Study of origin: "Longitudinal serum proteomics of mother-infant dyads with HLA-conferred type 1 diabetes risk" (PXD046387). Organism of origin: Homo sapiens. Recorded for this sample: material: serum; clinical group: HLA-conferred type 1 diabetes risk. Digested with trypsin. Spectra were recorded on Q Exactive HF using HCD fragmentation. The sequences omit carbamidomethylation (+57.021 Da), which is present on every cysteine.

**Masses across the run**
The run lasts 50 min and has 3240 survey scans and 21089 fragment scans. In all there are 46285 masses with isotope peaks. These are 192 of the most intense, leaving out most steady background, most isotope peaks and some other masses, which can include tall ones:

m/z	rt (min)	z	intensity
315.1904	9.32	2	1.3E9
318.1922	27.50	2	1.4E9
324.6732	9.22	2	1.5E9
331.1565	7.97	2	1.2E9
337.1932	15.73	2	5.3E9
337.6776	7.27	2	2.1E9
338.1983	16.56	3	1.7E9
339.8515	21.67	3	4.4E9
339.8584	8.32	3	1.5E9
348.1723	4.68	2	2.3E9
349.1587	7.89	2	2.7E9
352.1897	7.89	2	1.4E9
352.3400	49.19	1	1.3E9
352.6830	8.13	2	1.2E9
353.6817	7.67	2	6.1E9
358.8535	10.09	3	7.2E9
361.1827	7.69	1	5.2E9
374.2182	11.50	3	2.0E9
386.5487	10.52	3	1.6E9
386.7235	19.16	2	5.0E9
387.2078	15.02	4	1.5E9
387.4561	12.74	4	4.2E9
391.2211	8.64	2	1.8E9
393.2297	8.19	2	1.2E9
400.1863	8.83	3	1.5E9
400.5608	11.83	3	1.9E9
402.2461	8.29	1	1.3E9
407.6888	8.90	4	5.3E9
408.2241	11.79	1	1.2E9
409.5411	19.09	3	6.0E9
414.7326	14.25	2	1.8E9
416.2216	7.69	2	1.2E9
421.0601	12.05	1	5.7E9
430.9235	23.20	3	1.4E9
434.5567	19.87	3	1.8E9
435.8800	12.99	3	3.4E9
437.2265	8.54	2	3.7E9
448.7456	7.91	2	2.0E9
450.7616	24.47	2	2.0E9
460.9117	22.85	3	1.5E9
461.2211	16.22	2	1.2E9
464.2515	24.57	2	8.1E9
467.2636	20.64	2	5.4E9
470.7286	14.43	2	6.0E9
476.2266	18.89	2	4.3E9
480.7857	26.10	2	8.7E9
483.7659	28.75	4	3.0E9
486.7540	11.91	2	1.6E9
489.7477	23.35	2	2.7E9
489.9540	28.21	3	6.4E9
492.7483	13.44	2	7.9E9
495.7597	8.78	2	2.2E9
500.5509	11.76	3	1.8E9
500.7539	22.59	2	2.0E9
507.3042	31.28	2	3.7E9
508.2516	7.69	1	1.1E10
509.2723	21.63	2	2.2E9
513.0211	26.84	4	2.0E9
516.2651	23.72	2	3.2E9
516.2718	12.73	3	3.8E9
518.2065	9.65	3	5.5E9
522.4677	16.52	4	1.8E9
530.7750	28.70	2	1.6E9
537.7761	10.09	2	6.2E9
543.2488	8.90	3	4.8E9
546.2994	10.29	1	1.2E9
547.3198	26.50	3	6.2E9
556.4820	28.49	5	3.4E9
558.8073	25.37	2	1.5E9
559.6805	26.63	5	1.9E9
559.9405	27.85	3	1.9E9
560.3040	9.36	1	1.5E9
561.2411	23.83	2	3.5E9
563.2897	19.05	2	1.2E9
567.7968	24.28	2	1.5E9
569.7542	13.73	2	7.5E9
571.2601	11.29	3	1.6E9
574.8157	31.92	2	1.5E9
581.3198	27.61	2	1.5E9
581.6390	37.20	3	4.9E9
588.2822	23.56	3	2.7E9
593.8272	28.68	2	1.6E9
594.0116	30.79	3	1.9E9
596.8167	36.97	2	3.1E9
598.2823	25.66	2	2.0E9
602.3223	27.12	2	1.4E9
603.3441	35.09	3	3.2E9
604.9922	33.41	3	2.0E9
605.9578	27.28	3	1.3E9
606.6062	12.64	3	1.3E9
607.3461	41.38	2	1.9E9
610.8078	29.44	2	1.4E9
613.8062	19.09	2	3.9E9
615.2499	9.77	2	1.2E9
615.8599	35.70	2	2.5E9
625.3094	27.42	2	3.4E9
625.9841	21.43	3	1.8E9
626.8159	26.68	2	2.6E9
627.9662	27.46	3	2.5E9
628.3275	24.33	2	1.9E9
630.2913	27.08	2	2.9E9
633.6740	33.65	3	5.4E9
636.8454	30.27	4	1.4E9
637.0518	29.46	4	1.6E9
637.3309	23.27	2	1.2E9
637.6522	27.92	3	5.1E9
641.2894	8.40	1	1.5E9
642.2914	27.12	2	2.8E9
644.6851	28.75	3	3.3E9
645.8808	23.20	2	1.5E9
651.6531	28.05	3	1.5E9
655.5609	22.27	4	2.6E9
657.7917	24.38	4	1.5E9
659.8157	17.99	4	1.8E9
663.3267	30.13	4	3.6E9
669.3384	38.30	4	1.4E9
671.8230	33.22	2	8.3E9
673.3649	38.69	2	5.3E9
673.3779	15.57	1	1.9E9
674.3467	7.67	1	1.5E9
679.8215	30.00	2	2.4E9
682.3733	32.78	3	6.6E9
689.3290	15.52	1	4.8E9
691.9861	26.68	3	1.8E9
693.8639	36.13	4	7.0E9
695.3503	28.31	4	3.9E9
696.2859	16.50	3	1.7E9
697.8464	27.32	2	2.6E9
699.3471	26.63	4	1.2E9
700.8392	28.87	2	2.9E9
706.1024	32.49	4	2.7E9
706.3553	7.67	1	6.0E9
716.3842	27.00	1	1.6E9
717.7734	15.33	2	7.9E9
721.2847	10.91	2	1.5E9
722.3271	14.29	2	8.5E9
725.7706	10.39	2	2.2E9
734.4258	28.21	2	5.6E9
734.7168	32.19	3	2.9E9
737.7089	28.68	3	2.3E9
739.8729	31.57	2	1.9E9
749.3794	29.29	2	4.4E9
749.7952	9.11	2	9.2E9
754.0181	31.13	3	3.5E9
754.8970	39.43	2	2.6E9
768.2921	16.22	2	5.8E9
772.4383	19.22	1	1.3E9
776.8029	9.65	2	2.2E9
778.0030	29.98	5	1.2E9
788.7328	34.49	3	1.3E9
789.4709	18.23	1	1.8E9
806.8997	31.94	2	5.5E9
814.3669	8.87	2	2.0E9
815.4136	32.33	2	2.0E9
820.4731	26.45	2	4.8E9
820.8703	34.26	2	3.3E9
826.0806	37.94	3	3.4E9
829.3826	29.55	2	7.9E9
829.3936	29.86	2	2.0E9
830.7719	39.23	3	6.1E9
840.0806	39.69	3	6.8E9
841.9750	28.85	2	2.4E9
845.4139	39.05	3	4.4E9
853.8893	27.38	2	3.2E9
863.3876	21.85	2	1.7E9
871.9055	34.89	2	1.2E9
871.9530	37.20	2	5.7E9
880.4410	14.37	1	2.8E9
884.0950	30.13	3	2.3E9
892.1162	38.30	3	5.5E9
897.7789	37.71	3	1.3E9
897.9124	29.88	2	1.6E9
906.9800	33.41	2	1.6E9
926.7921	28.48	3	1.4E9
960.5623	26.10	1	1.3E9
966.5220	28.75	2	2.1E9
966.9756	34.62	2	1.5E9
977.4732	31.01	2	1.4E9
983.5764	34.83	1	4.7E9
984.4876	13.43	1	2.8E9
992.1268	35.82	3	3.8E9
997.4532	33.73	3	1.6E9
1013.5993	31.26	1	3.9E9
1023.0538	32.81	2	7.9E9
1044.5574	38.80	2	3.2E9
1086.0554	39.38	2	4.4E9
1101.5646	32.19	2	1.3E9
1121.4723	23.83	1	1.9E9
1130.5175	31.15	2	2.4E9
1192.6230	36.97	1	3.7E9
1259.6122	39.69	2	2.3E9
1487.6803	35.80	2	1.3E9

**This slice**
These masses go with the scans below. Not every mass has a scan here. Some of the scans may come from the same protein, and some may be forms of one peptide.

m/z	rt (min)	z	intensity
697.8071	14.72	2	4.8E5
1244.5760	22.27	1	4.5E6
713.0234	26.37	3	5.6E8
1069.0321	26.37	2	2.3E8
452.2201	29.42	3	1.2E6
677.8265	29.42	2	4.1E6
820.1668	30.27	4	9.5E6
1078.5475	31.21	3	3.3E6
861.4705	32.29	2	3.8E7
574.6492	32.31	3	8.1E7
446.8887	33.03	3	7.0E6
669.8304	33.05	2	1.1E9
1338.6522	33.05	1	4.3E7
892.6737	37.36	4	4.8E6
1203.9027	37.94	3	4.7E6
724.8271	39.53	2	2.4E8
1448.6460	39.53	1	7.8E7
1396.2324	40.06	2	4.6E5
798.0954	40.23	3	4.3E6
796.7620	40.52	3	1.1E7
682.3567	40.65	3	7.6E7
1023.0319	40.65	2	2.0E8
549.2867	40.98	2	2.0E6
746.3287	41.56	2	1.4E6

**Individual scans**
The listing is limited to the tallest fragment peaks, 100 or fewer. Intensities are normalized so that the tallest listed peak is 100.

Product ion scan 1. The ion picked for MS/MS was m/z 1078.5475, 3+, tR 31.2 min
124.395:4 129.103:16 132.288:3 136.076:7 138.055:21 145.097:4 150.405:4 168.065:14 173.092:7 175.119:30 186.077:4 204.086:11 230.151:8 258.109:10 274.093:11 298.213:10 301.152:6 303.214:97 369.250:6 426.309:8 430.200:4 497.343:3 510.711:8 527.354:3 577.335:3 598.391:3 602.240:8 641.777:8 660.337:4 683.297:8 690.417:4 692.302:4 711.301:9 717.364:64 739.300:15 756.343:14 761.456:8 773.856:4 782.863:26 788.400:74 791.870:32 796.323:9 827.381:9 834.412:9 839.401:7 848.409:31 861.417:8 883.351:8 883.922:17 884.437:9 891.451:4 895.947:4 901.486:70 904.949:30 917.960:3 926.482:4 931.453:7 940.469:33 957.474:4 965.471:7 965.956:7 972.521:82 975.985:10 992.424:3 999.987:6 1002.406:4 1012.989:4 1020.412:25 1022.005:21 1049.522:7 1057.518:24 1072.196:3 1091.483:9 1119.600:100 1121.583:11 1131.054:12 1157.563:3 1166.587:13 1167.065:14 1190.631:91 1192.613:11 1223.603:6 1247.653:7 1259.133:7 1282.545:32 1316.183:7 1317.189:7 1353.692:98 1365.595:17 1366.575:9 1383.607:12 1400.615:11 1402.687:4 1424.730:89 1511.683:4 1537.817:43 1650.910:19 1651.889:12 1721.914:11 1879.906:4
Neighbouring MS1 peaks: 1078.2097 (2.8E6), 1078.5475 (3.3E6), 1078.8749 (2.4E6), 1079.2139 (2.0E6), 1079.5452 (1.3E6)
Peak assignments: 175.119 [y1 +R], 303.214 [y2 +K], 660.337 [y5 +NQD], 717.364 [y6 +G], 788.400 [y7 +A], 901.486 [y8 +L], 972.521 [y9 +A], 1119.600 [y10 +F], 1190.631 [y11 +A], 1353.692 [y12 +Y], 1424.730 [y13 +A], 1537.817 [y14 +L], 1650.910 [y15 +L], 1721.914 [y16 +A], 1247.653 [y23(2+)], 1316.183 [y24(2+) +H], 173.092 [b2 +TA], 301.152 [b3 +Q], 430.200 [b4 +E], 602.240 [b6 +GD], 739.300 [b7 +H], 796.323 [b8 +G], 883.351 [b9 +S], 1020.412 [b10 +H], 510.711 [b10(2+)], 1282.545 [b12 +VY], 641.777 [b12(2+)], 1383.607 [b13 +T], 692.302 [b13(2+)], 1511.683 [b14 +K], 756.343 [b14(2+)], 791.870 [b15(2+) +A], 848.409 [b16(2+) +L], 904.949 [b17(2+) +L], 940.469 [b18(2+) +A], 1022.005 [b19(2+) +Y], 1057.518 [b20(2+) +A], 1131.054 [b21(2+) +F], 1002.406 [b10-H2O], 1365.595 [b13-H2O], 1366.575 [b13-NH3], 683.297 [b13-H2O(2+)], 782.863 [b15-H2O(2+)], 839.401 [b16-H2O(2+)], 895.947 [b17-H2O(2+)], 931.453 [b18-H2O(2+)], 1012.989 [b19-H2O(2+)], 1157.563 [b22-H2O(2+)], 145.097 [a2], 711.301 [a7], 992.424 [a10], 1072.196 [precursor-H2O(3+)], 230.151 [internal TK], 258.109 [internal QE], 298.213 [internal ALL], 369.250 [internal ALLA], 426.309 [internal KALL], 136.076 [imm Y]
Rank 1: TAQEGDHGSHVYTKALLAYAFALAGNQDKR isolated at M+1 (confidence 0.99)
From: Alpha-2-macroglobulin (A2M, P01023)

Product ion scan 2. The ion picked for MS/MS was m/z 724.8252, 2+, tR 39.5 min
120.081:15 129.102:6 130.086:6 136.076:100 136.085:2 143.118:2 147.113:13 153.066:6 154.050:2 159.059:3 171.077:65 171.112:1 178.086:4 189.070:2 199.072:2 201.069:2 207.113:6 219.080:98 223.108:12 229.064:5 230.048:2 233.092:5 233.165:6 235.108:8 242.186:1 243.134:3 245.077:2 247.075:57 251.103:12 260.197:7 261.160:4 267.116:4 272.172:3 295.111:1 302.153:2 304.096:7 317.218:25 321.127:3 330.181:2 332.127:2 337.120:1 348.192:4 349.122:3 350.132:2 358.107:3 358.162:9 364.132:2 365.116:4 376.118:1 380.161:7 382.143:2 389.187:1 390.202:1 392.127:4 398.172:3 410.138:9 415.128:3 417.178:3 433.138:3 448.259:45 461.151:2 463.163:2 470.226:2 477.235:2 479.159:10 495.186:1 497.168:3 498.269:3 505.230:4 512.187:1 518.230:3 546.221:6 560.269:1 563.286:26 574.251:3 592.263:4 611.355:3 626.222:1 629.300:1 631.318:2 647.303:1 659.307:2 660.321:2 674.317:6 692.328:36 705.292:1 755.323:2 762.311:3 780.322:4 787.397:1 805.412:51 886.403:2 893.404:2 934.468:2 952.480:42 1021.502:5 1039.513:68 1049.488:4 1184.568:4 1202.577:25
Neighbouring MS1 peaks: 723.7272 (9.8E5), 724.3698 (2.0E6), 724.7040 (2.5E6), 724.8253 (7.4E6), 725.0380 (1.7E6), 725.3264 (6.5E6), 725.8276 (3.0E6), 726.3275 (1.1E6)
Peak assignments: 147.113 [y1 +K], 260.197 [y2 +L], 317.218 [y3 +G], 448.259 [y4 +M], 563.286 [y5 +D], 692.328 [y6 +E], 805.412 [y7 +L], 952.480 [y8 +F], 1039.513 [y9 +S], 1202.577 [y10 +Y], 247.075 [b2 +DM], 410.138 [b3 +Y], 497.168 [b4 +S], 129.102 [y1-H2O], 130.086 [y1-NH3], 242.186 [y2-H2O], 674.317 [y6-H2O], 787.397 [y7-H2O], 934.468 [y8-H2O], 1021.502 [y9-H2O], 1184.568 [y10-H2O], 229.064 [b2-H2O], 392.127 [b3-H2O], 479.159 [b4-H2O], 626.222 [b5-H2O], 219.080 [a2], 382.143 [a3], 143.118 [internal GL-CO], 171.112 [internal GL], 189.070 [internal MG], 207.113 [internal SF-CO], 223.108 [internal YS-CO], 233.092 [internal YS-H2O], 233.165 [internal FL-CO], 235.108 [internal SF], 243.134 [internal LE], 245.077 [internal ED], 251.103 [internal YS], 261.160 [internal FL], 267.116 [internal MY-CO], 295.111 [internal MY], 302.153 [internal MGL], 304.096 [internal DMG], 330.181 [internal SFL-H2O], 348.192 [internal SFL], 358.107 [internal EDM-H2O], 358.162 [internal LED], 376.118 [internal EDM], 380.161 [internal YSF-H2O], 390.202 [internal FLE], 398.172 [internal YSF], 417.178 [internal DMGL], 433.138 [internal EDMG], 477.235 [internal SFLE], 505.230 [internal FLED], 120.081 [imm F], 136.076 [imm Y]
Rank 1: DMYSFLEDMGLK (confidence 0.99)
From: Alpha-2-macroglobulin (A2M, P01023)
Likely co-fragmented peptide: SAGWNIPIGLLYCDLPEPR [z=3] - 272.172 [y2], 498.269 [y4], 611.355 [y5], 629.300 [b6], 886.403 [y7]

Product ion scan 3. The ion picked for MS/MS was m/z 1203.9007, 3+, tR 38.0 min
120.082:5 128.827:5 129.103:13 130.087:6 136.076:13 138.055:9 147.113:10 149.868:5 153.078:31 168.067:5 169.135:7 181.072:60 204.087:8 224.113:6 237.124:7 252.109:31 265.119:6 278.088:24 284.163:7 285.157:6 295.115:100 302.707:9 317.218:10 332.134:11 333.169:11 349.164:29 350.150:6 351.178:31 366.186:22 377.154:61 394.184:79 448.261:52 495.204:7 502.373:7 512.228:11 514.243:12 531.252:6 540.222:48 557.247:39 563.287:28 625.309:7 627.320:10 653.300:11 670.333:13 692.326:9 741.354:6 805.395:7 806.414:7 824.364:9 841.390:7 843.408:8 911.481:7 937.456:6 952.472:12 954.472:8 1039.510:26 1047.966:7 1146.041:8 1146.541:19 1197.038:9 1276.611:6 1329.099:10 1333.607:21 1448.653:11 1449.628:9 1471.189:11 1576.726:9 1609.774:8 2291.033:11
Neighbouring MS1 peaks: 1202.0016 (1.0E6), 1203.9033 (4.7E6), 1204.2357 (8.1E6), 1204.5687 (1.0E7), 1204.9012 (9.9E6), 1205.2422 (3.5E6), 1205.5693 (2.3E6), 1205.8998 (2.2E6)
Compared with scan 2, this peptide measures about 2161.04 Da heavier. Shared peaks include scan 2's y1, y3, y4, y5, y6, y8 and y9.
Peak assignments: 147.113 [y1 +K], 317.218 [y3 +GL], 448.261 [y4 +M], 563.287 [y5 +D], 692.326 [y6 +E], 952.472 [y8 +FL], 1039.510 [y9 +S], 1333.607 [y11 +MY], 1448.653 [y12 +D], 1576.726 [y13 +K], 1047.966 [y18(2+)], 2291.033 [y20 +PV], 1146.041 [y20(2+)], 181.072 [b1 +[Carbamyl]-H], 295.115 [b2 +N], 394.184 [b3 +V], 557.247 [b4 +Y], 670.333 [b5 +I], 841.390 [b7 +NG], 954.472 [b8 +I], 129.103 [y1-H2O], 130.087 [y1-NH3], 278.088 [b2-NH3], 377.154 [b3-NH3], 540.222 [b4-NH3], 653.300 [b5-NH3], 824.364 [b7-NH3], 937.456 [b8-NH3], 153.078 [a1], 366.186 [a3], 237.124 [internal TY-CO], 265.119 [internal TY], 284.163 [internal PVS], 285.157 [internal ING], 120.082 [imm F], 136.076 [imm Y], 1146.541 [y20(2+)+i]
Rank 1: [Carbamyl]-HNVYINGITYTPVSSTNEKDMYSFLEDMGLK (confidence 0.90)
From: Alpha-2-macroglobulin (A2M, P01023)

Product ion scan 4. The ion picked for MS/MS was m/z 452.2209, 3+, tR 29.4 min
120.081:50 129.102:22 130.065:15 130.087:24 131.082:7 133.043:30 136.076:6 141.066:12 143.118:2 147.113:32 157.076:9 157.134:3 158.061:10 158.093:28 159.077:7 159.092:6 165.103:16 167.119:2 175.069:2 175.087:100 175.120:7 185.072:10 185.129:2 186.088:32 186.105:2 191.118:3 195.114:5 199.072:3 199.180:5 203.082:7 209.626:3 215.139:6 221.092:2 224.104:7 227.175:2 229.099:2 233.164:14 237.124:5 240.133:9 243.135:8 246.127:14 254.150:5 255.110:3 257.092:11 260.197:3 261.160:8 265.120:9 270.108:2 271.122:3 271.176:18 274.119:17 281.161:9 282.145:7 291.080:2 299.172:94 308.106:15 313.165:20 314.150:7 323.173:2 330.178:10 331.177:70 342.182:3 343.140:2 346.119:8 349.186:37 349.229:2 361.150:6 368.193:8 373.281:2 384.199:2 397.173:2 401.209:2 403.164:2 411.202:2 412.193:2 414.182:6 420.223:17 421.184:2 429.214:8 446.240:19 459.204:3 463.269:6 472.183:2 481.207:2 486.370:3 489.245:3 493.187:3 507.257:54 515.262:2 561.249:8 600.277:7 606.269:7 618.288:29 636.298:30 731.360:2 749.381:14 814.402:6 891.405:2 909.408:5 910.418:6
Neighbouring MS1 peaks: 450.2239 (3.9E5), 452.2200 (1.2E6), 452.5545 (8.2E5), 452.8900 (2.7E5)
Peak assignments: 147.113 [y1 +K], 349.186 [y2 +W[Oxidation]], 420.223 [y3 +A], 507.257 [y4 +S], 636.298 [y5 +E], 749.381 [y6 +L], 909.408 [y7 +C], 186.088 [b2 +NA], 299.172 [b3 +L], 446.240 [b4 +F], 606.269 [b5 +C], 129.102 [y1-H2O], 130.087 [y1-NH3], 331.177 [y2-H2O], 489.245 [y4-H2O], 618.288 [y5-H2O], 891.405 [y7-H2O], 281.161 [b3-H2O], 282.145 [b3-NH3], 429.214 [b4-NH3], 158.093 [a2], 271.176 [a3], 131.082 [internal SA-CO], 141.066 [internal SA-H2O], 157.134 [internal AL-CO], 159.077 [internal SA], 185.129 [internal AL], 215.139 [internal LE-CO], 233.164 [internal LF-CO], 243.135 [internal LE], 246.127 [internal CL-CO], 261.160 [internal LF], 274.119 [internal CL], 308.106 [internal FC], 343.140 [internal SAW[Oxidation]-H2O], 361.150 [internal SAW[Oxidation]], 403.164 [internal CLE], 120.081 [imm F], 133.043 [imm C(cam)], 159.092 [imm W], 910.418 [y7+i]
Rank 1: NALFCLESAW[Oxidation]K (confidence 0.90)
From: Alpha-2-macroglobulin (A2M, P01023)

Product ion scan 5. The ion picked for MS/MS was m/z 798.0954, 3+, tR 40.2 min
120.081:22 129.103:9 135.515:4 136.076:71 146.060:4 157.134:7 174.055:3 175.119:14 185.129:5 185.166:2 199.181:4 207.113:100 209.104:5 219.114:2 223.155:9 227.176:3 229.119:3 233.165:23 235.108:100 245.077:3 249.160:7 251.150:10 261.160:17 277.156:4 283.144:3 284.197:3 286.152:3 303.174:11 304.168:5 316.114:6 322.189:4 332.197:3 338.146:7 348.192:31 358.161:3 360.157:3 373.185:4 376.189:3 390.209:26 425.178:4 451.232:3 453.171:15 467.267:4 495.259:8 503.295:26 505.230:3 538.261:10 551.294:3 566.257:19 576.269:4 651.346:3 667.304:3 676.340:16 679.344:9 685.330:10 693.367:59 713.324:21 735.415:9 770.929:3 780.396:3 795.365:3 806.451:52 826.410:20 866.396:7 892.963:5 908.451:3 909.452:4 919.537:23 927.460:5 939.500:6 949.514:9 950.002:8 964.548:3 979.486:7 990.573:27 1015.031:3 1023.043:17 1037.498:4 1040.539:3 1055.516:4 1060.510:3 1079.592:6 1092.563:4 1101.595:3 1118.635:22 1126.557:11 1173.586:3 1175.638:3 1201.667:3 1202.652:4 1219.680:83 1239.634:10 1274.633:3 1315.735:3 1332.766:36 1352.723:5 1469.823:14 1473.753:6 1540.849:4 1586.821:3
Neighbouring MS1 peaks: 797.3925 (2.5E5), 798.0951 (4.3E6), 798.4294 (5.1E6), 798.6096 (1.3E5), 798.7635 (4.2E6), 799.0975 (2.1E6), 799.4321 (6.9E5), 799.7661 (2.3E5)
Peak assignments: 175.119 [y1 +R], 303.174 [y2 +Q], 390.209 [y3 +S], 503.295 [y4 +L], 693.367 [y5 +W[Trp->Kynurenin]], 806.451 [y6 +I], 919.537 [y7 +L], 990.573 [y8 +A], 1118.635 [y9 +Q], 1219.680 [y10 +T], 1332.766 [y11 +I], 1469.823 [y12 +H], 735.415 [y12(2+)], 1540.849 [y13 +A], 770.929 [y13(2+)], 892.963 [y15(2+) +DE], 949.514 [y16(2+) +I], 1023.043 [y17(2+) +F], 1079.592 [y18(2+) +I], 235.108 [b2 +AY], 348.192 [b3 +I], 495.259 [b4 +F], 1060.510 [b9], 1173.586 [b10 +I], 1274.633 [b11 +T], 1586.821 [b14 +QAL], 286.152 [y2-NH3], 373.185 [y3-NH3], 676.340 [y5-NH3], 1101.595 [y9-NH3], 1201.667 [y10-H2O], 1202.652 [y10-NH3], 1315.735 [y11-NH3], 207.113 [a2], 467.267 [a4], 157.134 [internal AL-CO], 185.129 [internal AL], 199.181 [internal LI-CO], 209.104 [internal AH], 223.155 [internal HI-CO], 227.176 [internal LI], 229.119 [internal ID], 233.165 [internal IF-CO], 245.077 [internal DE], 249.160 [internal YI-CO], 251.150 [internal HI], 261.160 [internal IF], 277.156 [internal YI], 304.168 [internal IW[Trp->Kynurenin]], 316.114 [internal DEA], 322.189 [internal AHI], 338.146 [internal EAH], 358.161 [internal IDE], 376.189 [internal FID], 451.232 [internal EAHI], 453.171 [internal DEAH], 505.230 [internal FIDE], 120.081 [imm F], 136.076 [imm Y]
Rank 1: AYIFIDEAHITQALIW[Trp->Kynurenin]LSQR (confidence 0.90)
From: Alpha-2-macroglobulin (A2M, P01023)

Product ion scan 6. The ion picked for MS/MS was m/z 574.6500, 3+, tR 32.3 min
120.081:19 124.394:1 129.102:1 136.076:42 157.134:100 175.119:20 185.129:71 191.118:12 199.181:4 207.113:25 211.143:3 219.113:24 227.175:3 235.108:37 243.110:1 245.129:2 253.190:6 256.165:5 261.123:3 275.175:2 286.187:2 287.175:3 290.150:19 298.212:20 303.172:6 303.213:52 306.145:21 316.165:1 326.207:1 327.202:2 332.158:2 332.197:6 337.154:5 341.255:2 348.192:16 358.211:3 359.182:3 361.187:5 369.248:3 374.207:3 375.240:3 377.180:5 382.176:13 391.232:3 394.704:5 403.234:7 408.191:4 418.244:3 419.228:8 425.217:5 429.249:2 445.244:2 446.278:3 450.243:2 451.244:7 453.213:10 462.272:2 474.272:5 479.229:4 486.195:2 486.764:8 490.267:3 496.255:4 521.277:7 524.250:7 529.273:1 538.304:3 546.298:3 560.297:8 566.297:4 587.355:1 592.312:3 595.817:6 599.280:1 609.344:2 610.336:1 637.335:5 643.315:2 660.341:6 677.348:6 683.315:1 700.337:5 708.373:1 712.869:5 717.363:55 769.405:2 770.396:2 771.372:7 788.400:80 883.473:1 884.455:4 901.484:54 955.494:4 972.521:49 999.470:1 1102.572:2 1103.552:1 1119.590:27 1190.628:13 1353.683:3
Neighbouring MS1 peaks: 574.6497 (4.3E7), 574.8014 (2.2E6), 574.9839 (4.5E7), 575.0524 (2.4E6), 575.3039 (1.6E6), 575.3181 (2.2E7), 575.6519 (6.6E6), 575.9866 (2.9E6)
Peak assignments: 175.119 [y1 +R], 303.213 [y2 +K], 418.244 [y3 +D], 546.298 [y4 +Q], 660.341 [y5 +N], 717.363 [y6 +G], 359.182 [y6(2+)], 788.400 [y7 +A], 394.704 [y7(2+)], 901.484 [y8 +L], 451.244 [y8(2+)], 972.521 [y9 +A], 486.764 [y9(2+)], 1119.590 [y10 +F], 560.297 [y10(2+)], 1190.628 [y11 +A], 595.817 [y11(2+)], 1353.683 [y12 +Y], 677.348 [y12(2+)], 712.869 [y13(2+) +A], 769.405 [y14(2+) +L], 185.129 [b2 +AL], 298.212 [b3 +L], 369.248 [b4 +A], 286.187 [y2-NH3], 529.273 [y4-NH3], 643.315 [y5-NH3], 700.337 [y6-NH3], 770.396 [y7-H2O], 771.372 [y7-NH3], 883.473 [y8-H2O], 884.455 [y8-NH3], 955.494 [y9-NH3], 1102.572 [y10-NH3], 157.134 [a2], 341.255 [a4], 191.118 [internal AF-CO], 199.181 [internal LL-CO], 207.113 [internal AY-CO], 219.113 [internal AF], 227.175 [internal LL], 235.108 [internal AY], 243.110 [internal NQ], 256.165 [internal ALA], 290.150 [internal AFA], 306.145 [internal AYA], 332.197 [internal FAL], 348.192 [internal LAY], 382.176 [internal YAF], 403.234 [internal AFAL], 419.228 [internal LAYA], 453.213 [internal AYAF], 120.081 [imm F], 136.076 [imm Y]
Rank 1: ALLAYAFALAGNQDKR (confidence 0.99)
From: Alpha-2-macroglobulin (A2M, P01023)

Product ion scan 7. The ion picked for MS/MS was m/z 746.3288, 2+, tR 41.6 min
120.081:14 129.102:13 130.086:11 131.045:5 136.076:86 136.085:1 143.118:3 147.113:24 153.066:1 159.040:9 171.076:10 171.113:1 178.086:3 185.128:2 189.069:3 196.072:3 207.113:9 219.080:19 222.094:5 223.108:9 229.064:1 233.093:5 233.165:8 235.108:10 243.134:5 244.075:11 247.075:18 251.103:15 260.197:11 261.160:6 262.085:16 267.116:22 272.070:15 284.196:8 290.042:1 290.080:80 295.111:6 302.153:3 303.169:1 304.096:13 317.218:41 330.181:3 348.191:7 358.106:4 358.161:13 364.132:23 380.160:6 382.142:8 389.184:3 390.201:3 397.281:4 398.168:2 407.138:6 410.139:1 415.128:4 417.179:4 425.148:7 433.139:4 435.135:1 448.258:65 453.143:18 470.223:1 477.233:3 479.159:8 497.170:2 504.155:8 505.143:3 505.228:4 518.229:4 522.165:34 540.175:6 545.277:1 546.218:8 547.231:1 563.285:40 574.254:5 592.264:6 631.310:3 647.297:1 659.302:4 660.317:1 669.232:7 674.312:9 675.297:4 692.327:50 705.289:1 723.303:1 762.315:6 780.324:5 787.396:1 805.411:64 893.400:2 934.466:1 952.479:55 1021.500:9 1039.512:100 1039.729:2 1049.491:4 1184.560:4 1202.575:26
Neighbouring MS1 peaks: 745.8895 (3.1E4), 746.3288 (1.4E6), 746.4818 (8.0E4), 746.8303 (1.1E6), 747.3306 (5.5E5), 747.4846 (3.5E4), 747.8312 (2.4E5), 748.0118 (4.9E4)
Relative to scan 2, this peptide measures about 43.01 Da heavier. Shared peaks include that scan's y3, y4, y5, y6, y7, y8, y9 and y10. Moved by the same mass: that scan's b2 to 290.080, b3 to 453.143, b4 to 540.175.
Peak assignments: 147.113 [y1 +K], 260.197 [y2 +L], 317.218 [y3 +G], 448.258 [y4 +M], 563.285 [y5 +D], 692.327 [y6 +E], 805.411 [y7 +L], 952.479 [y8 +F], 1039.512 [y9 +S], 1202.575 [y10 +Y], 159.040 [b1 +[Carbamyl]-D], 290.080 [b2 +M], 453.143 [b3 +Y], 540.175 [b4 +S], 129.102 [y1-H2O], 130.086 [y1-NH3], 545.277 [y5-H2O], 674.312 [y6-H2O], 675.297 [y6-NH3], 787.396 [y7-H2O], 934.466 [y8-H2O], 1021.500 [y9-H2O], 1184.560 [y10-H2O], 272.070 [b2-H2O], 435.135 [b3-H2O], 522.165 [b4-H2O], 669.232 [b5-H2O], 131.045 [a1], 262.085 [a2], 425.148 [a3], 143.118 [internal GL-CO], 171.113 [internal GL], 189.069 [internal MG], 207.113 [internal SF-CO], 219.080 [internal DM-CO], 223.108 [internal YS-CO], 233.093 [internal YS-H2O], 233.165 [internal FL-CO], 235.108 [internal SF], 243.134 [internal LE], 247.075 [internal DM], 251.103 [internal YS], 261.160 [internal FL], 267.116 [internal MY-CO], 295.111 [internal MY], 302.153 [internal MGL], 304.096 [internal DMG], 330.181 [internal SFL-H2O], 348.191 [internal SFL], 358.161 [internal LED], 364.132 [internal MYS-H2O], 380.160 [internal YSF-H2O], 382.142 [internal MYS], 390.201 [internal FLE], 398.168 [internal YSF], 417.179 [internal DMGL], 433.139 [internal EDMG], 477.233 [internal SFLE], 505.228 [internal FLED], 120.081 [imm F], 136.076 [imm Y]
Rank 1: [Carbamyl]-DMYSFLEDMGLK (confidence 0.80) or other (confidence 0.20)
From: Alpha-2-macroglobulin (A2M, P01023), if the peptide is right

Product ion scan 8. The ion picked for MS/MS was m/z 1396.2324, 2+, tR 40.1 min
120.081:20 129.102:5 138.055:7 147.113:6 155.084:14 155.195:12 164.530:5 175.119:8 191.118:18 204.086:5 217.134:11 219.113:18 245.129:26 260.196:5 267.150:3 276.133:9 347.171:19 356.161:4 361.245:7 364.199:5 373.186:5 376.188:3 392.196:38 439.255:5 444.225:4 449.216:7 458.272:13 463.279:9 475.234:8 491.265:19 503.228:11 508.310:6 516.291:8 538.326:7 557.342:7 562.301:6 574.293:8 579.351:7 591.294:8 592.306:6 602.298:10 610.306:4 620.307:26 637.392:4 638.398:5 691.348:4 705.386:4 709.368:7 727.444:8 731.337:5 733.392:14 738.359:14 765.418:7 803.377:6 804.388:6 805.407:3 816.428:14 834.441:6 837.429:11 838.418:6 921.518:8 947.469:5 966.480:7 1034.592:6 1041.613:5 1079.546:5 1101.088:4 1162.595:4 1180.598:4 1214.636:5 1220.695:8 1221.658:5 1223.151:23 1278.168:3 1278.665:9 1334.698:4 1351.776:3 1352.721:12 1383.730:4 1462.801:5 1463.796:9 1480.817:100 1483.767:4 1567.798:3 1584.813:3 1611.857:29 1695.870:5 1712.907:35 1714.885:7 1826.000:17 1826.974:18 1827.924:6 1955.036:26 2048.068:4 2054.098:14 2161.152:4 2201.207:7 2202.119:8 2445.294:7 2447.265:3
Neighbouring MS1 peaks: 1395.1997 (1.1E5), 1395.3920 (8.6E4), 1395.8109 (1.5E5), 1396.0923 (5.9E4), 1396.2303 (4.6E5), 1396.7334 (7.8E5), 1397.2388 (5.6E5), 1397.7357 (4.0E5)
Peak assignments: 147.113 [y1 +K], 260.196 [y2 +L], 361.245 [y3 +T], 508.310 [y4 +F], 579.351 [y5 +A], 765.418 [y7 +GE], 921.518 [y8 +R], 1034.592 [y9 +I], 1220.695 [y11 +SV], 1480.817 [y13 +PY], 1611.857 [y14 +M], 1712.907 [y15 +T], 1826.000 [y16 +L], 1955.036 [y17 +E], 2054.098 [y18 +V], 1101.088 [y19(2+) +F], 2445.294 [y21 +PF], 1223.151 [y21(2+)], 219.113 [b2 +AF], 347.171 [b3 +Q], 444.225 [b4 +P], 591.294 [b5 +F], 738.359 [b6 +F], 837.429 [b7 +V], 966.480 [b8 +E], 1079.546 [b9 +L], 1180.598 [b10 +T], 129.102 [y1-H2O], 1462.801 [y13-H2O], 1463.796 [y13-NH3], 1695.870 [y15-NH3], 1214.636 [y21-NH3(2+)], 1278.168 [y22-H2O(2+)], 1278.665 [y22-NH3(2+)], 1162.595 [b10-H2O], 191.118 [a2], 217.134 [internal PF-CO], 245.129 [internal PF], 276.133 [internal FQ], 373.186 [internal FQP], 376.188 [internal FVE], 392.196 [internal PFF], 491.265 [internal PFFV], 620.307 [internal PFFVE], 733.392 [internal PFFVEL], 120.081 [imm F]
Rank 1: AFQPFFVELTMPYSVIRGEAFTLK (confidence 0.99)
From: Alpha-2-macroglobulin (A2M, P01023)

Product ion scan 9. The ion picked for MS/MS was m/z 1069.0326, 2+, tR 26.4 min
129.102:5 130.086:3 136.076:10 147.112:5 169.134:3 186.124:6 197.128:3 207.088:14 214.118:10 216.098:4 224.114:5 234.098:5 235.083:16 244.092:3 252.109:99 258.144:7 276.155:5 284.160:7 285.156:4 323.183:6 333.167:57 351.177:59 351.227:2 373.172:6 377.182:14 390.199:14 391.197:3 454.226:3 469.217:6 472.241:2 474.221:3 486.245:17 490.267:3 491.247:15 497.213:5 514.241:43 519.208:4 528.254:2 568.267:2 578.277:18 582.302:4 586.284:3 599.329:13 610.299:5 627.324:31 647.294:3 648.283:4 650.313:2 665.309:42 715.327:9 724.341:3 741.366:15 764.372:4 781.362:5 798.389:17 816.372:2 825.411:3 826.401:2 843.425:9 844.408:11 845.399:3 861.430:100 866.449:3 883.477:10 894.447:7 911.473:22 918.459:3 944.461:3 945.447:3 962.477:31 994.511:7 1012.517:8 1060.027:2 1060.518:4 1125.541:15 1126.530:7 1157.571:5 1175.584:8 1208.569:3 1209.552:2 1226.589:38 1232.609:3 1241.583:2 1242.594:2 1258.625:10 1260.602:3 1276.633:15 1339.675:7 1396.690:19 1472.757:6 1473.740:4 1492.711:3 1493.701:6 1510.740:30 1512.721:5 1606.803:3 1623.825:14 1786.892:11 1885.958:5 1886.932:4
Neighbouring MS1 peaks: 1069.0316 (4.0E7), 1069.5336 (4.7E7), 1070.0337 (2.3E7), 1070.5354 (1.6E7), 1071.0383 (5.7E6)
Peak assignments: 147.112 [y1 +K], 276.155 [y2 +E], 390.199 [y3 +N], 491.247 [y4 +T], 578.277 [y5 +S], 665.309 [y6 +S], 764.372 [y7 +V], 861.430 [y8 +P], 962.477 [y9 +T], 1125.541 [y10 +Y], 1226.589 [y11 +T], 1339.675 [y12 +I], 1396.690 [y13 +G], 1510.740 [y14 +N], 1623.825 [y15 +I], 1786.892 [y16 +Y], 1885.958 [y17 +V], 252.109 [b2 +HN], 351.177 [b3 +V], 514.241 [b4 +Y], 627.324 [b5 +I], 741.366 [b6 +N], 798.389 [b7 +G], 911.473 [b8 +I], 1012.517 [b9 +T], 1175.584 [b10 +Y], 1276.633 [b11 +T], 1472.757 [b13 +PV], 129.102 [y1-H2O], 130.086 [y1-NH3], 258.144 [y2-H2O], 373.172 [y3-NH3], 474.221 [y4-NH3], 647.294 [y6-H2O], 648.283 [y6-NH3], 843.425 [y8-H2O], 844.408 [y8-NH3], 944.461 [y9-H2O], 945.447 [y9-NH3], 1208.569 [y11-H2O], 1209.552 [y11-NH3], 1493.701 [y14-NH3], 1606.803 [y15-NH3], 234.098 [b2-H2O], 235.083 [b2-NH3], 333.167 [b3-H2O], 497.213 [b4-NH3], 610.299 [b5-NH3], 724.341 [b6-NH3], 781.362 [b7-NH3], 894.447 [b8-NH3], 994.511 [b9-H2O], 1157.571 [b10-H2O], 1258.625 [b11-H2O], 224.114 [a2], 323.183 [a3], 486.245 [a4], 599.329 [a5], 883.477 [a8], 1060.027 [precursor-H2O(2+)], 1060.518 [precursor-NH3(2+)], 169.134 [internal PV-CO], 186.124 [internal NV-CO], 197.128 [internal PV], 214.118 [internal NV], 216.098 [internal TN], 244.092 [internal NE], 284.160 [internal PVS], 285.156 [internal ING], 377.182 [internal NVY], 391.197 [internal YIN], 472.241 [internal PVSST], 490.267 [internal NVYI], 586.284 [internal PVSSTN], 136.076 [imm Y]
Rank 1: HNVYINGITYTPVSSTNEK (confidence 0.98)
From: Alpha-2-macroglobulin (A2M, P01023)

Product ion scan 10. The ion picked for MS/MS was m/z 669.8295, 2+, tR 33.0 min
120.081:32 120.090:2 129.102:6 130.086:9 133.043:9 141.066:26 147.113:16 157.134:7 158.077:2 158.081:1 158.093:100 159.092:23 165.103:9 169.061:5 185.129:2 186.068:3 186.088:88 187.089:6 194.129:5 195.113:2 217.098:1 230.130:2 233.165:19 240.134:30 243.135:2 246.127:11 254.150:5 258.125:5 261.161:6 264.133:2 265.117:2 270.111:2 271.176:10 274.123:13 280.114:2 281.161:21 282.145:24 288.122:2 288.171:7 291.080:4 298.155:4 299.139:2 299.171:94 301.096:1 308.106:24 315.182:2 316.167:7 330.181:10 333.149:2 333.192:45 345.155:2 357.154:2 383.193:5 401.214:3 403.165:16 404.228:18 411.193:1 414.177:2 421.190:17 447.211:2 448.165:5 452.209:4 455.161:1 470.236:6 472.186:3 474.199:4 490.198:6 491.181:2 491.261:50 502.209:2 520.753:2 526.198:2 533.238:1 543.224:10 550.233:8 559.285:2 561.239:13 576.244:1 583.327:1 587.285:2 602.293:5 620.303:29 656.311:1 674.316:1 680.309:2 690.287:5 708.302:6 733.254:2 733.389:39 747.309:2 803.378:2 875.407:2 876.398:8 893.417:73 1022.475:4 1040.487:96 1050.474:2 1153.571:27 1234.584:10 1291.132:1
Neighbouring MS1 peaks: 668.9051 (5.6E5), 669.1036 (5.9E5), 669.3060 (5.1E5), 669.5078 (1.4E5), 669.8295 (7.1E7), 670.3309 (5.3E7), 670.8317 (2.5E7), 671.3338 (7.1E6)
Compared with scan 4, the neutral mass is about 16.00 Da lighter. Recurring here: scan 4's b2, b3 and y1. Moved by the same mass: that scan's y2 to 333.192, y3 to 404.228, y4 to 491.261, y5 to 620.303, y6 to 733.389.
Peak assignments: 147.113 [y1 +K], 333.192 [y2 +W], 404.228 [y3 +A], 491.261 [y4 +S], 620.303 [y5 +E], 733.389 [y6 +L], 893.417 [y7 +C], 447.211 [y7(2+)], 1040.487 [y8 +F], 1153.571 [y9 +L], 186.088 [b2 +NA], 299.171 [b3 +L], 129.102 [y1-H2O], 130.086 [y1-NH3], 315.182 [y2-H2O], 316.167 [y2-NH3], 602.293 [y5-H2O], 875.407 [y7-H2O], 876.398 [y7-NH3], 1022.475 [y8-H2O], 169.061 [b2-NH3], 281.161 [b3-H2O], 282.145 [b3-NH3], 158.093 [a2], 271.176 [a3], 157.134 [internal AL-CO], 185.129 [internal AL], 230.130 [internal AW-CO], 233.165 [internal LF-CO], 243.135 [internal LE], 246.127 [internal CL-CO], 258.125 [internal AW], 261.161 [internal LF], 274.123 [internal CL], 280.114 [internal FC-CO], 308.106 [internal FC], 345.155 [internal SAW], 403.165 [internal CLE], 421.190 [internal LFC], 474.199 [internal ESAW], 490.198 [internal CLES], 550.233 [internal FCLE], 120.081 [imm F], 133.043 [imm C(cam)], 159.092 [imm W], 187.089 [b2+i]
Rank 1: NALFCLESAWK (confidence 0.99)
From: Alpha-2-macroglobulin (A2M, P01023)

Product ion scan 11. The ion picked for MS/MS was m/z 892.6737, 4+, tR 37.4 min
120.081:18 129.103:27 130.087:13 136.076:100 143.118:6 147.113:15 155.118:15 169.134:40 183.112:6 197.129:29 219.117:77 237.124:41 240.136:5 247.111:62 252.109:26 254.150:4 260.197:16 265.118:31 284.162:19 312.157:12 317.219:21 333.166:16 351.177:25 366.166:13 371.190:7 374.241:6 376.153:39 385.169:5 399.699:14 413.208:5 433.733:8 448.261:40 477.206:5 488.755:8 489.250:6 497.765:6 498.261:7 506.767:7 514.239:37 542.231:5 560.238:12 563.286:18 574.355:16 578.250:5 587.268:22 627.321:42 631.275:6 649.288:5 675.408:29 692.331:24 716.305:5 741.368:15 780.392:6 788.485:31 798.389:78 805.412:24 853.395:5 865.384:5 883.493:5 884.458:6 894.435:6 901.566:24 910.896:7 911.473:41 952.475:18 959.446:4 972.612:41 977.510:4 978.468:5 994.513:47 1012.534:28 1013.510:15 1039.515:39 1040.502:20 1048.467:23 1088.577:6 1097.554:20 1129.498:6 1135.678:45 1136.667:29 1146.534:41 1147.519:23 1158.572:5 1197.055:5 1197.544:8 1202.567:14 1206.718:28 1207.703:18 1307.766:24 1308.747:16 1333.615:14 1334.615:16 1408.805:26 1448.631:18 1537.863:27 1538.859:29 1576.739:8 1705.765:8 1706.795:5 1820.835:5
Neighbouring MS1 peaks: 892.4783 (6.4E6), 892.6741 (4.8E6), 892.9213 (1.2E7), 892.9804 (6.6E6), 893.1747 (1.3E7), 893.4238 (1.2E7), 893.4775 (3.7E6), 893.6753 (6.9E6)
Against scan 3, the neutral mass is about 42.01 Da lighter. Shared peaks include scan 3's y4, y5, y6, y8, y9, y11, y12 and y13.
Peak assignments: 147.113 [y1 +K], 260.197 [y2 +L], 317.219 [y3 +G], 448.261 [y4 +M], 563.286 [y5 +D], 692.331 [y6 +E], 805.412 [y7 +L], 952.475 [y8 +F], 1039.515 [y9 +S], 1202.567 [y10 +Y], 1333.615 [y11 +M], 1448.631 [y12 +D], 1576.739 [y13 +K], 1705.765 [y14 +E], 853.395 [y14(2+)], 1820.835 [y15 +N[Deamidated]], 910.896 [y15(2+)], 1048.467 [y18(2+) +SST], 1146.534 [y20(2+) +PV], 1197.055 [y21(2+) +T], 252.109 [b2 +HN], 351.177 [b3 +V], 514.239 [b4 +Y], 627.321 [b5 +I], 741.368 [b6 +N], 371.190 [b6(2+)], 798.389 [b7 +G], 399.699 [b7(2+)], 911.473 [b8 +I], 1012.534 [b9 +T], 506.767 [b9(2+)], 780.392 [b14(2+)], 959.446 [b25(3+)], 129.103 [y1-H2O], 130.087 [y1-NH3], 716.305 [y12-NH3(2+)], 1706.795 [y30-H2O(2+)], 333.166 [b3-H2O], 894.435 [b8-NH3], 994.513 [b9-H2O], 497.765 [b9-H2O(2+)], 498.261 [b9-NH3(2+)], 1158.572 [b10-NH3], 169.134 [internal PV-CO], 197.129 [internal PV], 237.124 [internal TY-CO], 265.118 [internal TY], 284.162 [internal PVS], 366.166 [internal TYT], 587.268 [internal PVSSTN[Deamidated]], 120.081 [imm F], 136.076 [imm Y], 1334.615 [y11+i]
Rank 1: HNVYINGITYTPVSSTN[Deamidated]EKDMYSFLEDMGLK (confidence 0.95)
From: Alpha-2-macroglobulin (A2M, P01023)

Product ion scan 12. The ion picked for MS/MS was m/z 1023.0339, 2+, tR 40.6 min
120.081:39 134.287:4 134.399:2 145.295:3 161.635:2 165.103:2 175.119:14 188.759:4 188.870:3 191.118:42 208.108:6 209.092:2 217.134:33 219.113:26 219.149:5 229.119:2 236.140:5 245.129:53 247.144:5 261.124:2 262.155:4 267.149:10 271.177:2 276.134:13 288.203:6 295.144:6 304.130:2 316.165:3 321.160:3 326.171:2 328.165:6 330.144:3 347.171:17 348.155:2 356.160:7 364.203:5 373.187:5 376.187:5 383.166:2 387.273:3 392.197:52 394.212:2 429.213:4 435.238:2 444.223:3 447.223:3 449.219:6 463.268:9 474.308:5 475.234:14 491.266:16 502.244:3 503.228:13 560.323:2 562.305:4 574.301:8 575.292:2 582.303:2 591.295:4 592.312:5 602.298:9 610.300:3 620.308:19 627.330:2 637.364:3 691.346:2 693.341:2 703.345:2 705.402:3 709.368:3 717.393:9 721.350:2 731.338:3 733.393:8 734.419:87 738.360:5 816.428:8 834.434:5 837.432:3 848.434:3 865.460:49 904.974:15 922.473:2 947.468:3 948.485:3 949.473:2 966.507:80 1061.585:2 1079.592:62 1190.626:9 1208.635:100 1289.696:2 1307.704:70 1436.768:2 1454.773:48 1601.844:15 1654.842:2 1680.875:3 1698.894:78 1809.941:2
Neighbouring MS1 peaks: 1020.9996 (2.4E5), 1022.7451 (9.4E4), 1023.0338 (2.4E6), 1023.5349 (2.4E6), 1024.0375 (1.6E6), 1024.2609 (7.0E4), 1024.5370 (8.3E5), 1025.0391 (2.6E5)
Against scan 8, this peptide measures about 746.40 Da lighter. Recurring here: scan 8's b2, b3, b4, b5, b6 and b7. Shifted by that mass: that scan's y8 to 175.119 (y1 here), y9 to 288.203 (y2 here), y11 to 474.308 (y4 here), y13 to 734.419 (y6 here), y14 to 865.460 (y7 here).
Peak assignments: 175.119 [y1 +R], 288.203 [y2 +I], 387.273 [y3 +V], 474.308 [y4 +S], 637.364 [y5 +Y], 734.419 [y6 +P], 865.460 [y7 +M], 966.507 [y8 +T], 1079.592 [y9 +L], 1208.635 [y10 +E], 1307.704 [y11 +V], 1454.773 [y12 +F], 1601.844 [y13 +F], 1698.894 [y14 +P], 219.113 [b2 +AF], 347.171 [b3 +Q], 444.223 [b4 +P], 591.295 [b5 +F], 738.360 [b6 +F], 837.432 [b7 +V], 271.177 [y2-NH3], 717.393 [y6-NH3], 848.434 [y7-NH3], 949.473 [y8-NH3], 1061.585 [y9-H2O], 1190.626 [y10-H2O], 1289.696 [y11-H2O], 1436.768 [y12-H2O], 1680.875 [y14-H2O], 1809.941 [y15-NH3], 904.974 [y15-H2O(2+)], 330.144 [b3-NH3], 191.118 [a2], 217.134 [internal PF-CO], 219.149 [internal FV-CO], 229.119 [internal VE], 245.129 [internal PF], 247.144 [internal FV], 261.124 [internal PY], 267.149 [internal FF-CO], 276.134 [internal FQ], 295.144 [internal FF], 348.155 [internal PYS], 373.187 [internal FQP], 376.187 [internal FVE], 392.197 [internal PFF], 394.212 [internal FFV], 447.223 [internal PYSV], 491.266 [internal PFFV], 620.308 [internal PFFVE], 733.393 [internal PFFVEL], 120.081 [imm F]
Rank 1: AFQPFFVELTMPYSVIR (confidence 0.99)
From: Alpha-2-macroglobulin (A2M, P01023) (or a close relative)

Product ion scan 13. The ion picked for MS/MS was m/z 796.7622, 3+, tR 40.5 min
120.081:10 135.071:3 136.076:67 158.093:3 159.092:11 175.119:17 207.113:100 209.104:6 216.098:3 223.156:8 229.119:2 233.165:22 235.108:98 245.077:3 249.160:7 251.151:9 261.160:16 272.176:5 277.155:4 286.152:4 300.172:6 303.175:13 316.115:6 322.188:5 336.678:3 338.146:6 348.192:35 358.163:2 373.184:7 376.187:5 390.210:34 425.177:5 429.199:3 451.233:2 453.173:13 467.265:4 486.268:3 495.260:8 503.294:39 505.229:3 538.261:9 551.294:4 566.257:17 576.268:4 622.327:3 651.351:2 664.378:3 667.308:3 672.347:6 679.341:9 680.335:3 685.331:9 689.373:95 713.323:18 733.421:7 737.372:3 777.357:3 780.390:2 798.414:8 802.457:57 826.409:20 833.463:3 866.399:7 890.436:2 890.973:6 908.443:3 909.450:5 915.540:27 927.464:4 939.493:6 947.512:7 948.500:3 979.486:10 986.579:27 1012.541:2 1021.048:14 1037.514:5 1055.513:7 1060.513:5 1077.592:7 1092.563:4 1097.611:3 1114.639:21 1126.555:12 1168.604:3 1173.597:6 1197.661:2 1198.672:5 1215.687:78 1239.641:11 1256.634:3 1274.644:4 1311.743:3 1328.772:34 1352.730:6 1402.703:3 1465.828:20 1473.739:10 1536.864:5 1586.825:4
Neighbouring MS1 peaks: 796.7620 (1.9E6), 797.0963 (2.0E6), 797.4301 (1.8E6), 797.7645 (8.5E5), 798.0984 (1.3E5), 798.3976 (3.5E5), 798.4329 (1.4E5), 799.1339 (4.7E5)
Relative to scan 5, this peptide measures about 4.00 Da lighter. Recurring here: scan 5's b9, b10, b11, b14, y1, y2, y3 and y4. Shifted by that mass: scan 5's y5 to 689.373, y6 to 802.457, y7 to 915.540, y8 to 986.579, y9 to 1114.639.
Peak assignments: 175.119 [y1 +R], 303.175 [y2 +Q], 390.210 [y3 +S], 503.294 [y4 +L], 689.373 [y5 +W], 802.457 [y6 +I], 915.540 [y7 +L], 986.579 [y8 +A], 1114.639 [y9 +Q], 1215.687 [y10 +T], 1328.772 [y11 +I], 1465.828 [y12 +H], 733.421 [y12(2+)], 1536.864 [y13 +A], 833.463 [y14(2+) +E], 890.973 [y15(2+) +D], 947.512 [y16(2+) +I], 1021.048 [y17(2+) +F], 1077.592 [y18(2+) +I], 235.108 [b2 +AY], 348.192 [b3 +I], 495.260 [b4 +F], 1060.513 [b9], 1173.597 [b10 +I], 1274.644 [b11 +T], 1402.703 [b12 +Q], 1473.739 [b13 +A], 737.372 [b13(2+)], 1586.825 [b14 +L], 158.093 [y1-NH3], 286.152 [y2-NH3], 373.184 [y3-NH3], 486.268 [y4-NH3], 672.347 [y5-NH3], 336.678 [y5-NH3(2+)], 1097.611 [y9-NH3], 1311.743 [y11-NH3], 1012.541 [y17-NH3(2+)], 1256.634 [b11-H2O], 207.113 [a2], 467.265 [a4], 209.104 [internal AH], 216.098 [internal SQ], 223.156 [internal HI-CO], 229.119 [internal ID], 233.165 [internal IF-CO], 245.077 [internal DE], 249.160 [internal YI-CO], 251.151 [internal HI], 261.160 [internal IF], 272.176 [internal IW-CO], 277.155 [internal YI], 300.172 [internal IW], 316.115 [internal DEA], 322.188 [internal AHI], 338.146 [internal EAH], 358.163 [internal IDE], 376.187 [internal FID], 429.199 [internal IDEA], 451.233 [internal EAHI], 453.173 [internal DEAH], 505.229 [internal FIDE], 120.081 [imm F], 136.076 [imm Y], 159.092 [imm W]
Rank 1: AYIFIDEAHITQALIWLSQR (confidence 0.99)
From: Alpha-2-macroglobulin (A2M, P01023)

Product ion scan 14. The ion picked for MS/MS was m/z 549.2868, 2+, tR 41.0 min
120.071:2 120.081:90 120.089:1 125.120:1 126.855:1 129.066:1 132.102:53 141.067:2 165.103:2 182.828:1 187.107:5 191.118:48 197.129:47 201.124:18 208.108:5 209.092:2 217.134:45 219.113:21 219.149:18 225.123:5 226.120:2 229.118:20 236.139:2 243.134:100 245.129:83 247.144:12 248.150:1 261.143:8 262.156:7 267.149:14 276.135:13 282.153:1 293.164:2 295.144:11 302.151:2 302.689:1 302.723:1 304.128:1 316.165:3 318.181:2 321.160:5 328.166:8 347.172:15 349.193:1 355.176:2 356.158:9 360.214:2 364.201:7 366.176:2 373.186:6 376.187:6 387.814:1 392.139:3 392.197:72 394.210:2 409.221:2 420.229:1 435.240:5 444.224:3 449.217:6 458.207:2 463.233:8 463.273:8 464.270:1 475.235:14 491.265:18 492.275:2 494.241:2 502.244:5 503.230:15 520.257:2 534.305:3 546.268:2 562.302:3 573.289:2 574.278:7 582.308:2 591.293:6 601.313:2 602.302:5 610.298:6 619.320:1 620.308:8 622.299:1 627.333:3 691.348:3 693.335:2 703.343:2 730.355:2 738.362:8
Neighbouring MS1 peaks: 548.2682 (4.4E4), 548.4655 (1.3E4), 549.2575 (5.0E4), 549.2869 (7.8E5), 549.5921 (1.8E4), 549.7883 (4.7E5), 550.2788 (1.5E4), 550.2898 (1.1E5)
Relative to scan 12, the neutral mass is about 947.49 Da lighter. Recurring here: scan 12's b2, b3, b4, b5 and b6. Shifted by that mass: scan 12's y9 to 132.102 (y1 here), y10 to 261.143 (y2 here), y11 to 360.214 (y3 here).
Peak assignments: 132.102 [y1 +L], 261.143 [y2 +E], 360.214 [y3 +V], 219.113 [b2 +AF], 347.172 [b3 +Q], 444.224 [b4 +P], 591.293 [b5 +F], 738.362 [b6 +F], 243.134 [y2-H2O], 191.118 [a2], 373.186 [internal FQP], 376.187 [internal FVE], 392.197 [internal PFF], 394.210 [internal FFV], 491.265 [internal PFFV], 520.257 [internal FQPF], 620.308 [internal PFFVE], 120.081 [imm F]
Rank 1: AFQPFFVEL (confidence 0.99)
From: Alpha-2-macroglobulin (A2M, P01023) (or a close relative)

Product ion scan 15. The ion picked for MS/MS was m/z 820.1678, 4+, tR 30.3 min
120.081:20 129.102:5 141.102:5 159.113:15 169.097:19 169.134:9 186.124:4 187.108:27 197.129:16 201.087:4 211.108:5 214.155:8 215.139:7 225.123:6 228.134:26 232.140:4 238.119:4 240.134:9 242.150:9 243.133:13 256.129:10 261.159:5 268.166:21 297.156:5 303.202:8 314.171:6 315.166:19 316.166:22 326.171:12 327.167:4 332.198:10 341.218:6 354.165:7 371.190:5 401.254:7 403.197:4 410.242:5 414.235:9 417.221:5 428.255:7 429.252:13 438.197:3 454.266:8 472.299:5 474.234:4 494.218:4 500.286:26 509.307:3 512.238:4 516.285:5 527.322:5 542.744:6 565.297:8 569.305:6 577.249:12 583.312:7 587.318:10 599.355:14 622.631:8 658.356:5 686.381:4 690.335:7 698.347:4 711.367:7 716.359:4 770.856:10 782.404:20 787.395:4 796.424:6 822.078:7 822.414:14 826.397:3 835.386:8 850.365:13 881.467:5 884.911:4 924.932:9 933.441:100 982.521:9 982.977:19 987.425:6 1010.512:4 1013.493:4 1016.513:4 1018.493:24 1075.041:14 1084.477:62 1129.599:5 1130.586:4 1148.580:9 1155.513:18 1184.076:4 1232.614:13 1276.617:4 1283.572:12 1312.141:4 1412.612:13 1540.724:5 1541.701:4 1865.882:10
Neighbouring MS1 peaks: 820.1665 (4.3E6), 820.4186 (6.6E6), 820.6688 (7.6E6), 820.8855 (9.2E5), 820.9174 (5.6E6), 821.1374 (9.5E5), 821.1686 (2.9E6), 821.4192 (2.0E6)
Peak assignments: 232.140 [y2 +GR], 417.221 [y4 +AN], 577.249 [y5 +C], 690.335 [y6 +I], 850.365 [y7 +C], 987.425 [y8 +H], 494.218 [y8(2+)], 1084.477 [y9 +P], 542.744 [y9(2+)], 1155.513 [y10 +A], 1283.572 [y11 +Q], 1412.612 [y12 +E], 1540.724 [y13 +K], 770.856 [y13(2+)], 835.386 [y14(2+) +E], 884.911 [y15(2+) +V], 1865.882 [y16 +P], 933.441 [y16(2+)], 622.631 [y16(3+)], 982.977 [y17(2+) +V], 1018.493 [y18(2+) +A], 1075.041 [y19(2+) +L], 1148.580 [y20(2+) +F], 1232.614 [y22(2+) +PA], 822.078 [y22(3+)], 187.108 [b2 +VS], 414.235 [b4 +VQ], 527.322 [b5 +L], 982.521 [b10], 1129.599 [b11 +F], 924.932 [y16-NH3(2+)], 169.097 [b2-H2O], 268.166 [b3-H2O], 509.307 [b5-H2O], 796.424 [b8-H2O], 159.113 [a2], 169.134 [internal VP-CO], 197.129 [internal VP], 201.087 [internal EA], 214.155 [internal QL-CO], 215.139 [internal LE-CO], 225.123 [internal LE-H2O], 228.134 [internal VQ], 238.119 [internal ASP-H2O], 242.150 [internal QL], 243.133 [internal LE], 256.129 [internal ASP], 261.159 [internal FL], 297.156 [internal QAP], 314.171 [internal LEA], 315.166 [internal SVQ], 316.166 [internal PAF], 326.171 [internal PVE], 327.167 [internal ASPA], 332.198 [internal AFL], 341.218 [internal VQL], 371.190 [internal QLE], 403.197 [internal SPAF], 429.252 [internal PAFL], 454.266 [internal PVEK], 500.286 [internal PAFLA], 583.312 [internal PVEKE], 599.355 [internal PAFLAV], 711.367 [internal PVEKEQ], 120.081 [imm F], 822.414 [y22(3+)+i]
Rank 1: VSVQLEASPAFLAVPVEKEQAPHCICANGR (confidence 0.99)
From: Alpha-2-macroglobulin (A2M, P01023)

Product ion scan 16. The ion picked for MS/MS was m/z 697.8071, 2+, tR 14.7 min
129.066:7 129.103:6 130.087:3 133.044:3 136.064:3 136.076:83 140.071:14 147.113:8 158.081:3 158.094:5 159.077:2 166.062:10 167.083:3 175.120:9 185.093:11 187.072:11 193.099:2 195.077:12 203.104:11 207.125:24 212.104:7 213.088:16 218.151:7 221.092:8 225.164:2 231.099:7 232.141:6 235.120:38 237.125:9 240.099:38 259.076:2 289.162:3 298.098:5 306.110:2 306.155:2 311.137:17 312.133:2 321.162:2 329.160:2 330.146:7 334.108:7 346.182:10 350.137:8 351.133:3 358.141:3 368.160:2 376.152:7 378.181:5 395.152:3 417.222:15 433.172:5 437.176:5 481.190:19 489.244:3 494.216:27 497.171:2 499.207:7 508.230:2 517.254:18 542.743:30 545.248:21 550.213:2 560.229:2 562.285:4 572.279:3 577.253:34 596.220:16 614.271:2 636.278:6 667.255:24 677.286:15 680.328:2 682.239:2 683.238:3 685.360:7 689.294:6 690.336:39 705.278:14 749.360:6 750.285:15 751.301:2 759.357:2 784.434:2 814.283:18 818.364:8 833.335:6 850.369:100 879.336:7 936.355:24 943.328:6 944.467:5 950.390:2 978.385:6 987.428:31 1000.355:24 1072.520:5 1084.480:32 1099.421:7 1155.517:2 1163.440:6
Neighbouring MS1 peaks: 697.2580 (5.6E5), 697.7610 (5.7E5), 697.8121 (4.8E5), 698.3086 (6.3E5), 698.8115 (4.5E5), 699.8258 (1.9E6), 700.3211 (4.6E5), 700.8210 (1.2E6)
Compared with scan 15, the neutral mass is about 1883.04 Da lighter. Recurring here: that scan's y5, y6, y7, y8, y8(2+), y9, y9(2+) and y10.
Peak assignments: 175.120 [y1 +R], 232.141 [y2 +G], 346.182 [y3 +N], 417.222 [y4 +A], 577.253 [y5 +C], 690.336 [y6 +I], 850.369 [y7 +C], 987.428 [y8 +H], 494.216 [y8(2+)], 1084.480 [y9 +P], 542.743 [y9(2+)], 1155.517 [y10 +A], 240.099 [b2 +[Glu->pyro-Glu]-EQ], 311.137 [b3 +A], 545.248 [b5 +PH], 705.278 [b6 +C], 818.364 [b7 +I], 978.385 [b8 +C], 158.094 [y1-NH3], 329.160 [y3-NH3], 560.229 [y5-NH3], 833.335 [y7-NH3], 481.190 [b8-NH3(2+)], 212.104 [a2], 517.254 [a5], 677.286 [a6], 689.294 [precursor-NH3(2+)], 207.125 [internal PH-CO], 235.120 [internal PH], 298.098 [internal HC], 306.155 [internal APH], 395.152 [internal PHC], 133.044 [imm C(cam)]
Rank 1: [Glu->pyro-Glu]-EQAPHCICANGR (confidence 0.75) or other (confidence 0.25)
From: Alpha-2-macroglobulin (A2M, P01023), if the peptide is right

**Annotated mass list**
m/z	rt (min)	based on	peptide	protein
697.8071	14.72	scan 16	[Glu->pyro-Glu]-EQAPHCICANGR (uncertain)	A2M, if the peptide is right
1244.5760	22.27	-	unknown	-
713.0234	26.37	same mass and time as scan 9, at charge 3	HNVYINGITYTPVSSTNEK	A2M
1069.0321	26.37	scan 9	HNVYINGITYTPVSSTNEK	A2M
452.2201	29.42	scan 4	NALFCLESAW[Oxidation]K	A2M
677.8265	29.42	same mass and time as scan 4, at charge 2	NALFCLESAW[Oxidation]K	A2M
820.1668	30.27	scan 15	VSVQLEASPAFLAVPVEKEQAPHCICANGR	A2M
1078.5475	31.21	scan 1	TAQEGDHGSHVYTKALLAYAFALAGNQDKR isolated at M+1	A2M
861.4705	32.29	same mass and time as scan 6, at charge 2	ALLAYAFALAGNQDKR	A2M
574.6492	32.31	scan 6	ALLAYAFALAGNQDKR	A2M
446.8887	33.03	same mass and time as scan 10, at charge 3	NALFCLESAWK	A2M
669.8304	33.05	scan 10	NALFCLESAWK	A2M
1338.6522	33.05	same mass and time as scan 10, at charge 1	NALFCLESAWK	A2M
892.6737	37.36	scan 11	HNVYINGITYTPVSSTN[Deamidated]EKDMYSFLEDMGLK	A2M
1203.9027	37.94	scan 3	[Carbamyl]-HNVYINGITYTPVSSTNEKDMYSFLEDMGLK	A2M
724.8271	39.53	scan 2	DMYSFLEDMGLK	A2M
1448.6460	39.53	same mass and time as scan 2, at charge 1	DMYSFLEDMGLK	A2M
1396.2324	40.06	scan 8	AFQPFFVELTMPYSVIRGEAFTLK	A2M
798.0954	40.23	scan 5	AYIFIDEAHITQALIW[Trp->Kynurenin]LSQR	A2M
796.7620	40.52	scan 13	AYIFIDEAHITQALIWLSQR	A2M
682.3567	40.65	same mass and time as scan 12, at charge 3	AFQPFFVELTMPYSVIR	A2M (or a close relative)
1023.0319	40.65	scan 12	AFQPFFVELTMPYSVIR	A2M (or a close relative)
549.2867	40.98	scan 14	AFQPFFVEL	A2M (or a close relative)
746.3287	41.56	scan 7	[Carbamyl]-DMYSFLEDMGLK (uncertain)	A2M, if the peptide is right

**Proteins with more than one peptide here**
- Scans 1, 2, 3, 4, 5, 6, 8, 9, 10, 11, 12, 13, 14 and 15: 11 peptides of Alpha-2-macroglobulin (A2M, P01023). These scans cover residues 646-676, 788-811, 824-853, 1054-1073 and 1123-1163 of its 1474 residues. 2 of the peptides could also come from a close relative. Scans 7 and 16 may belong here too.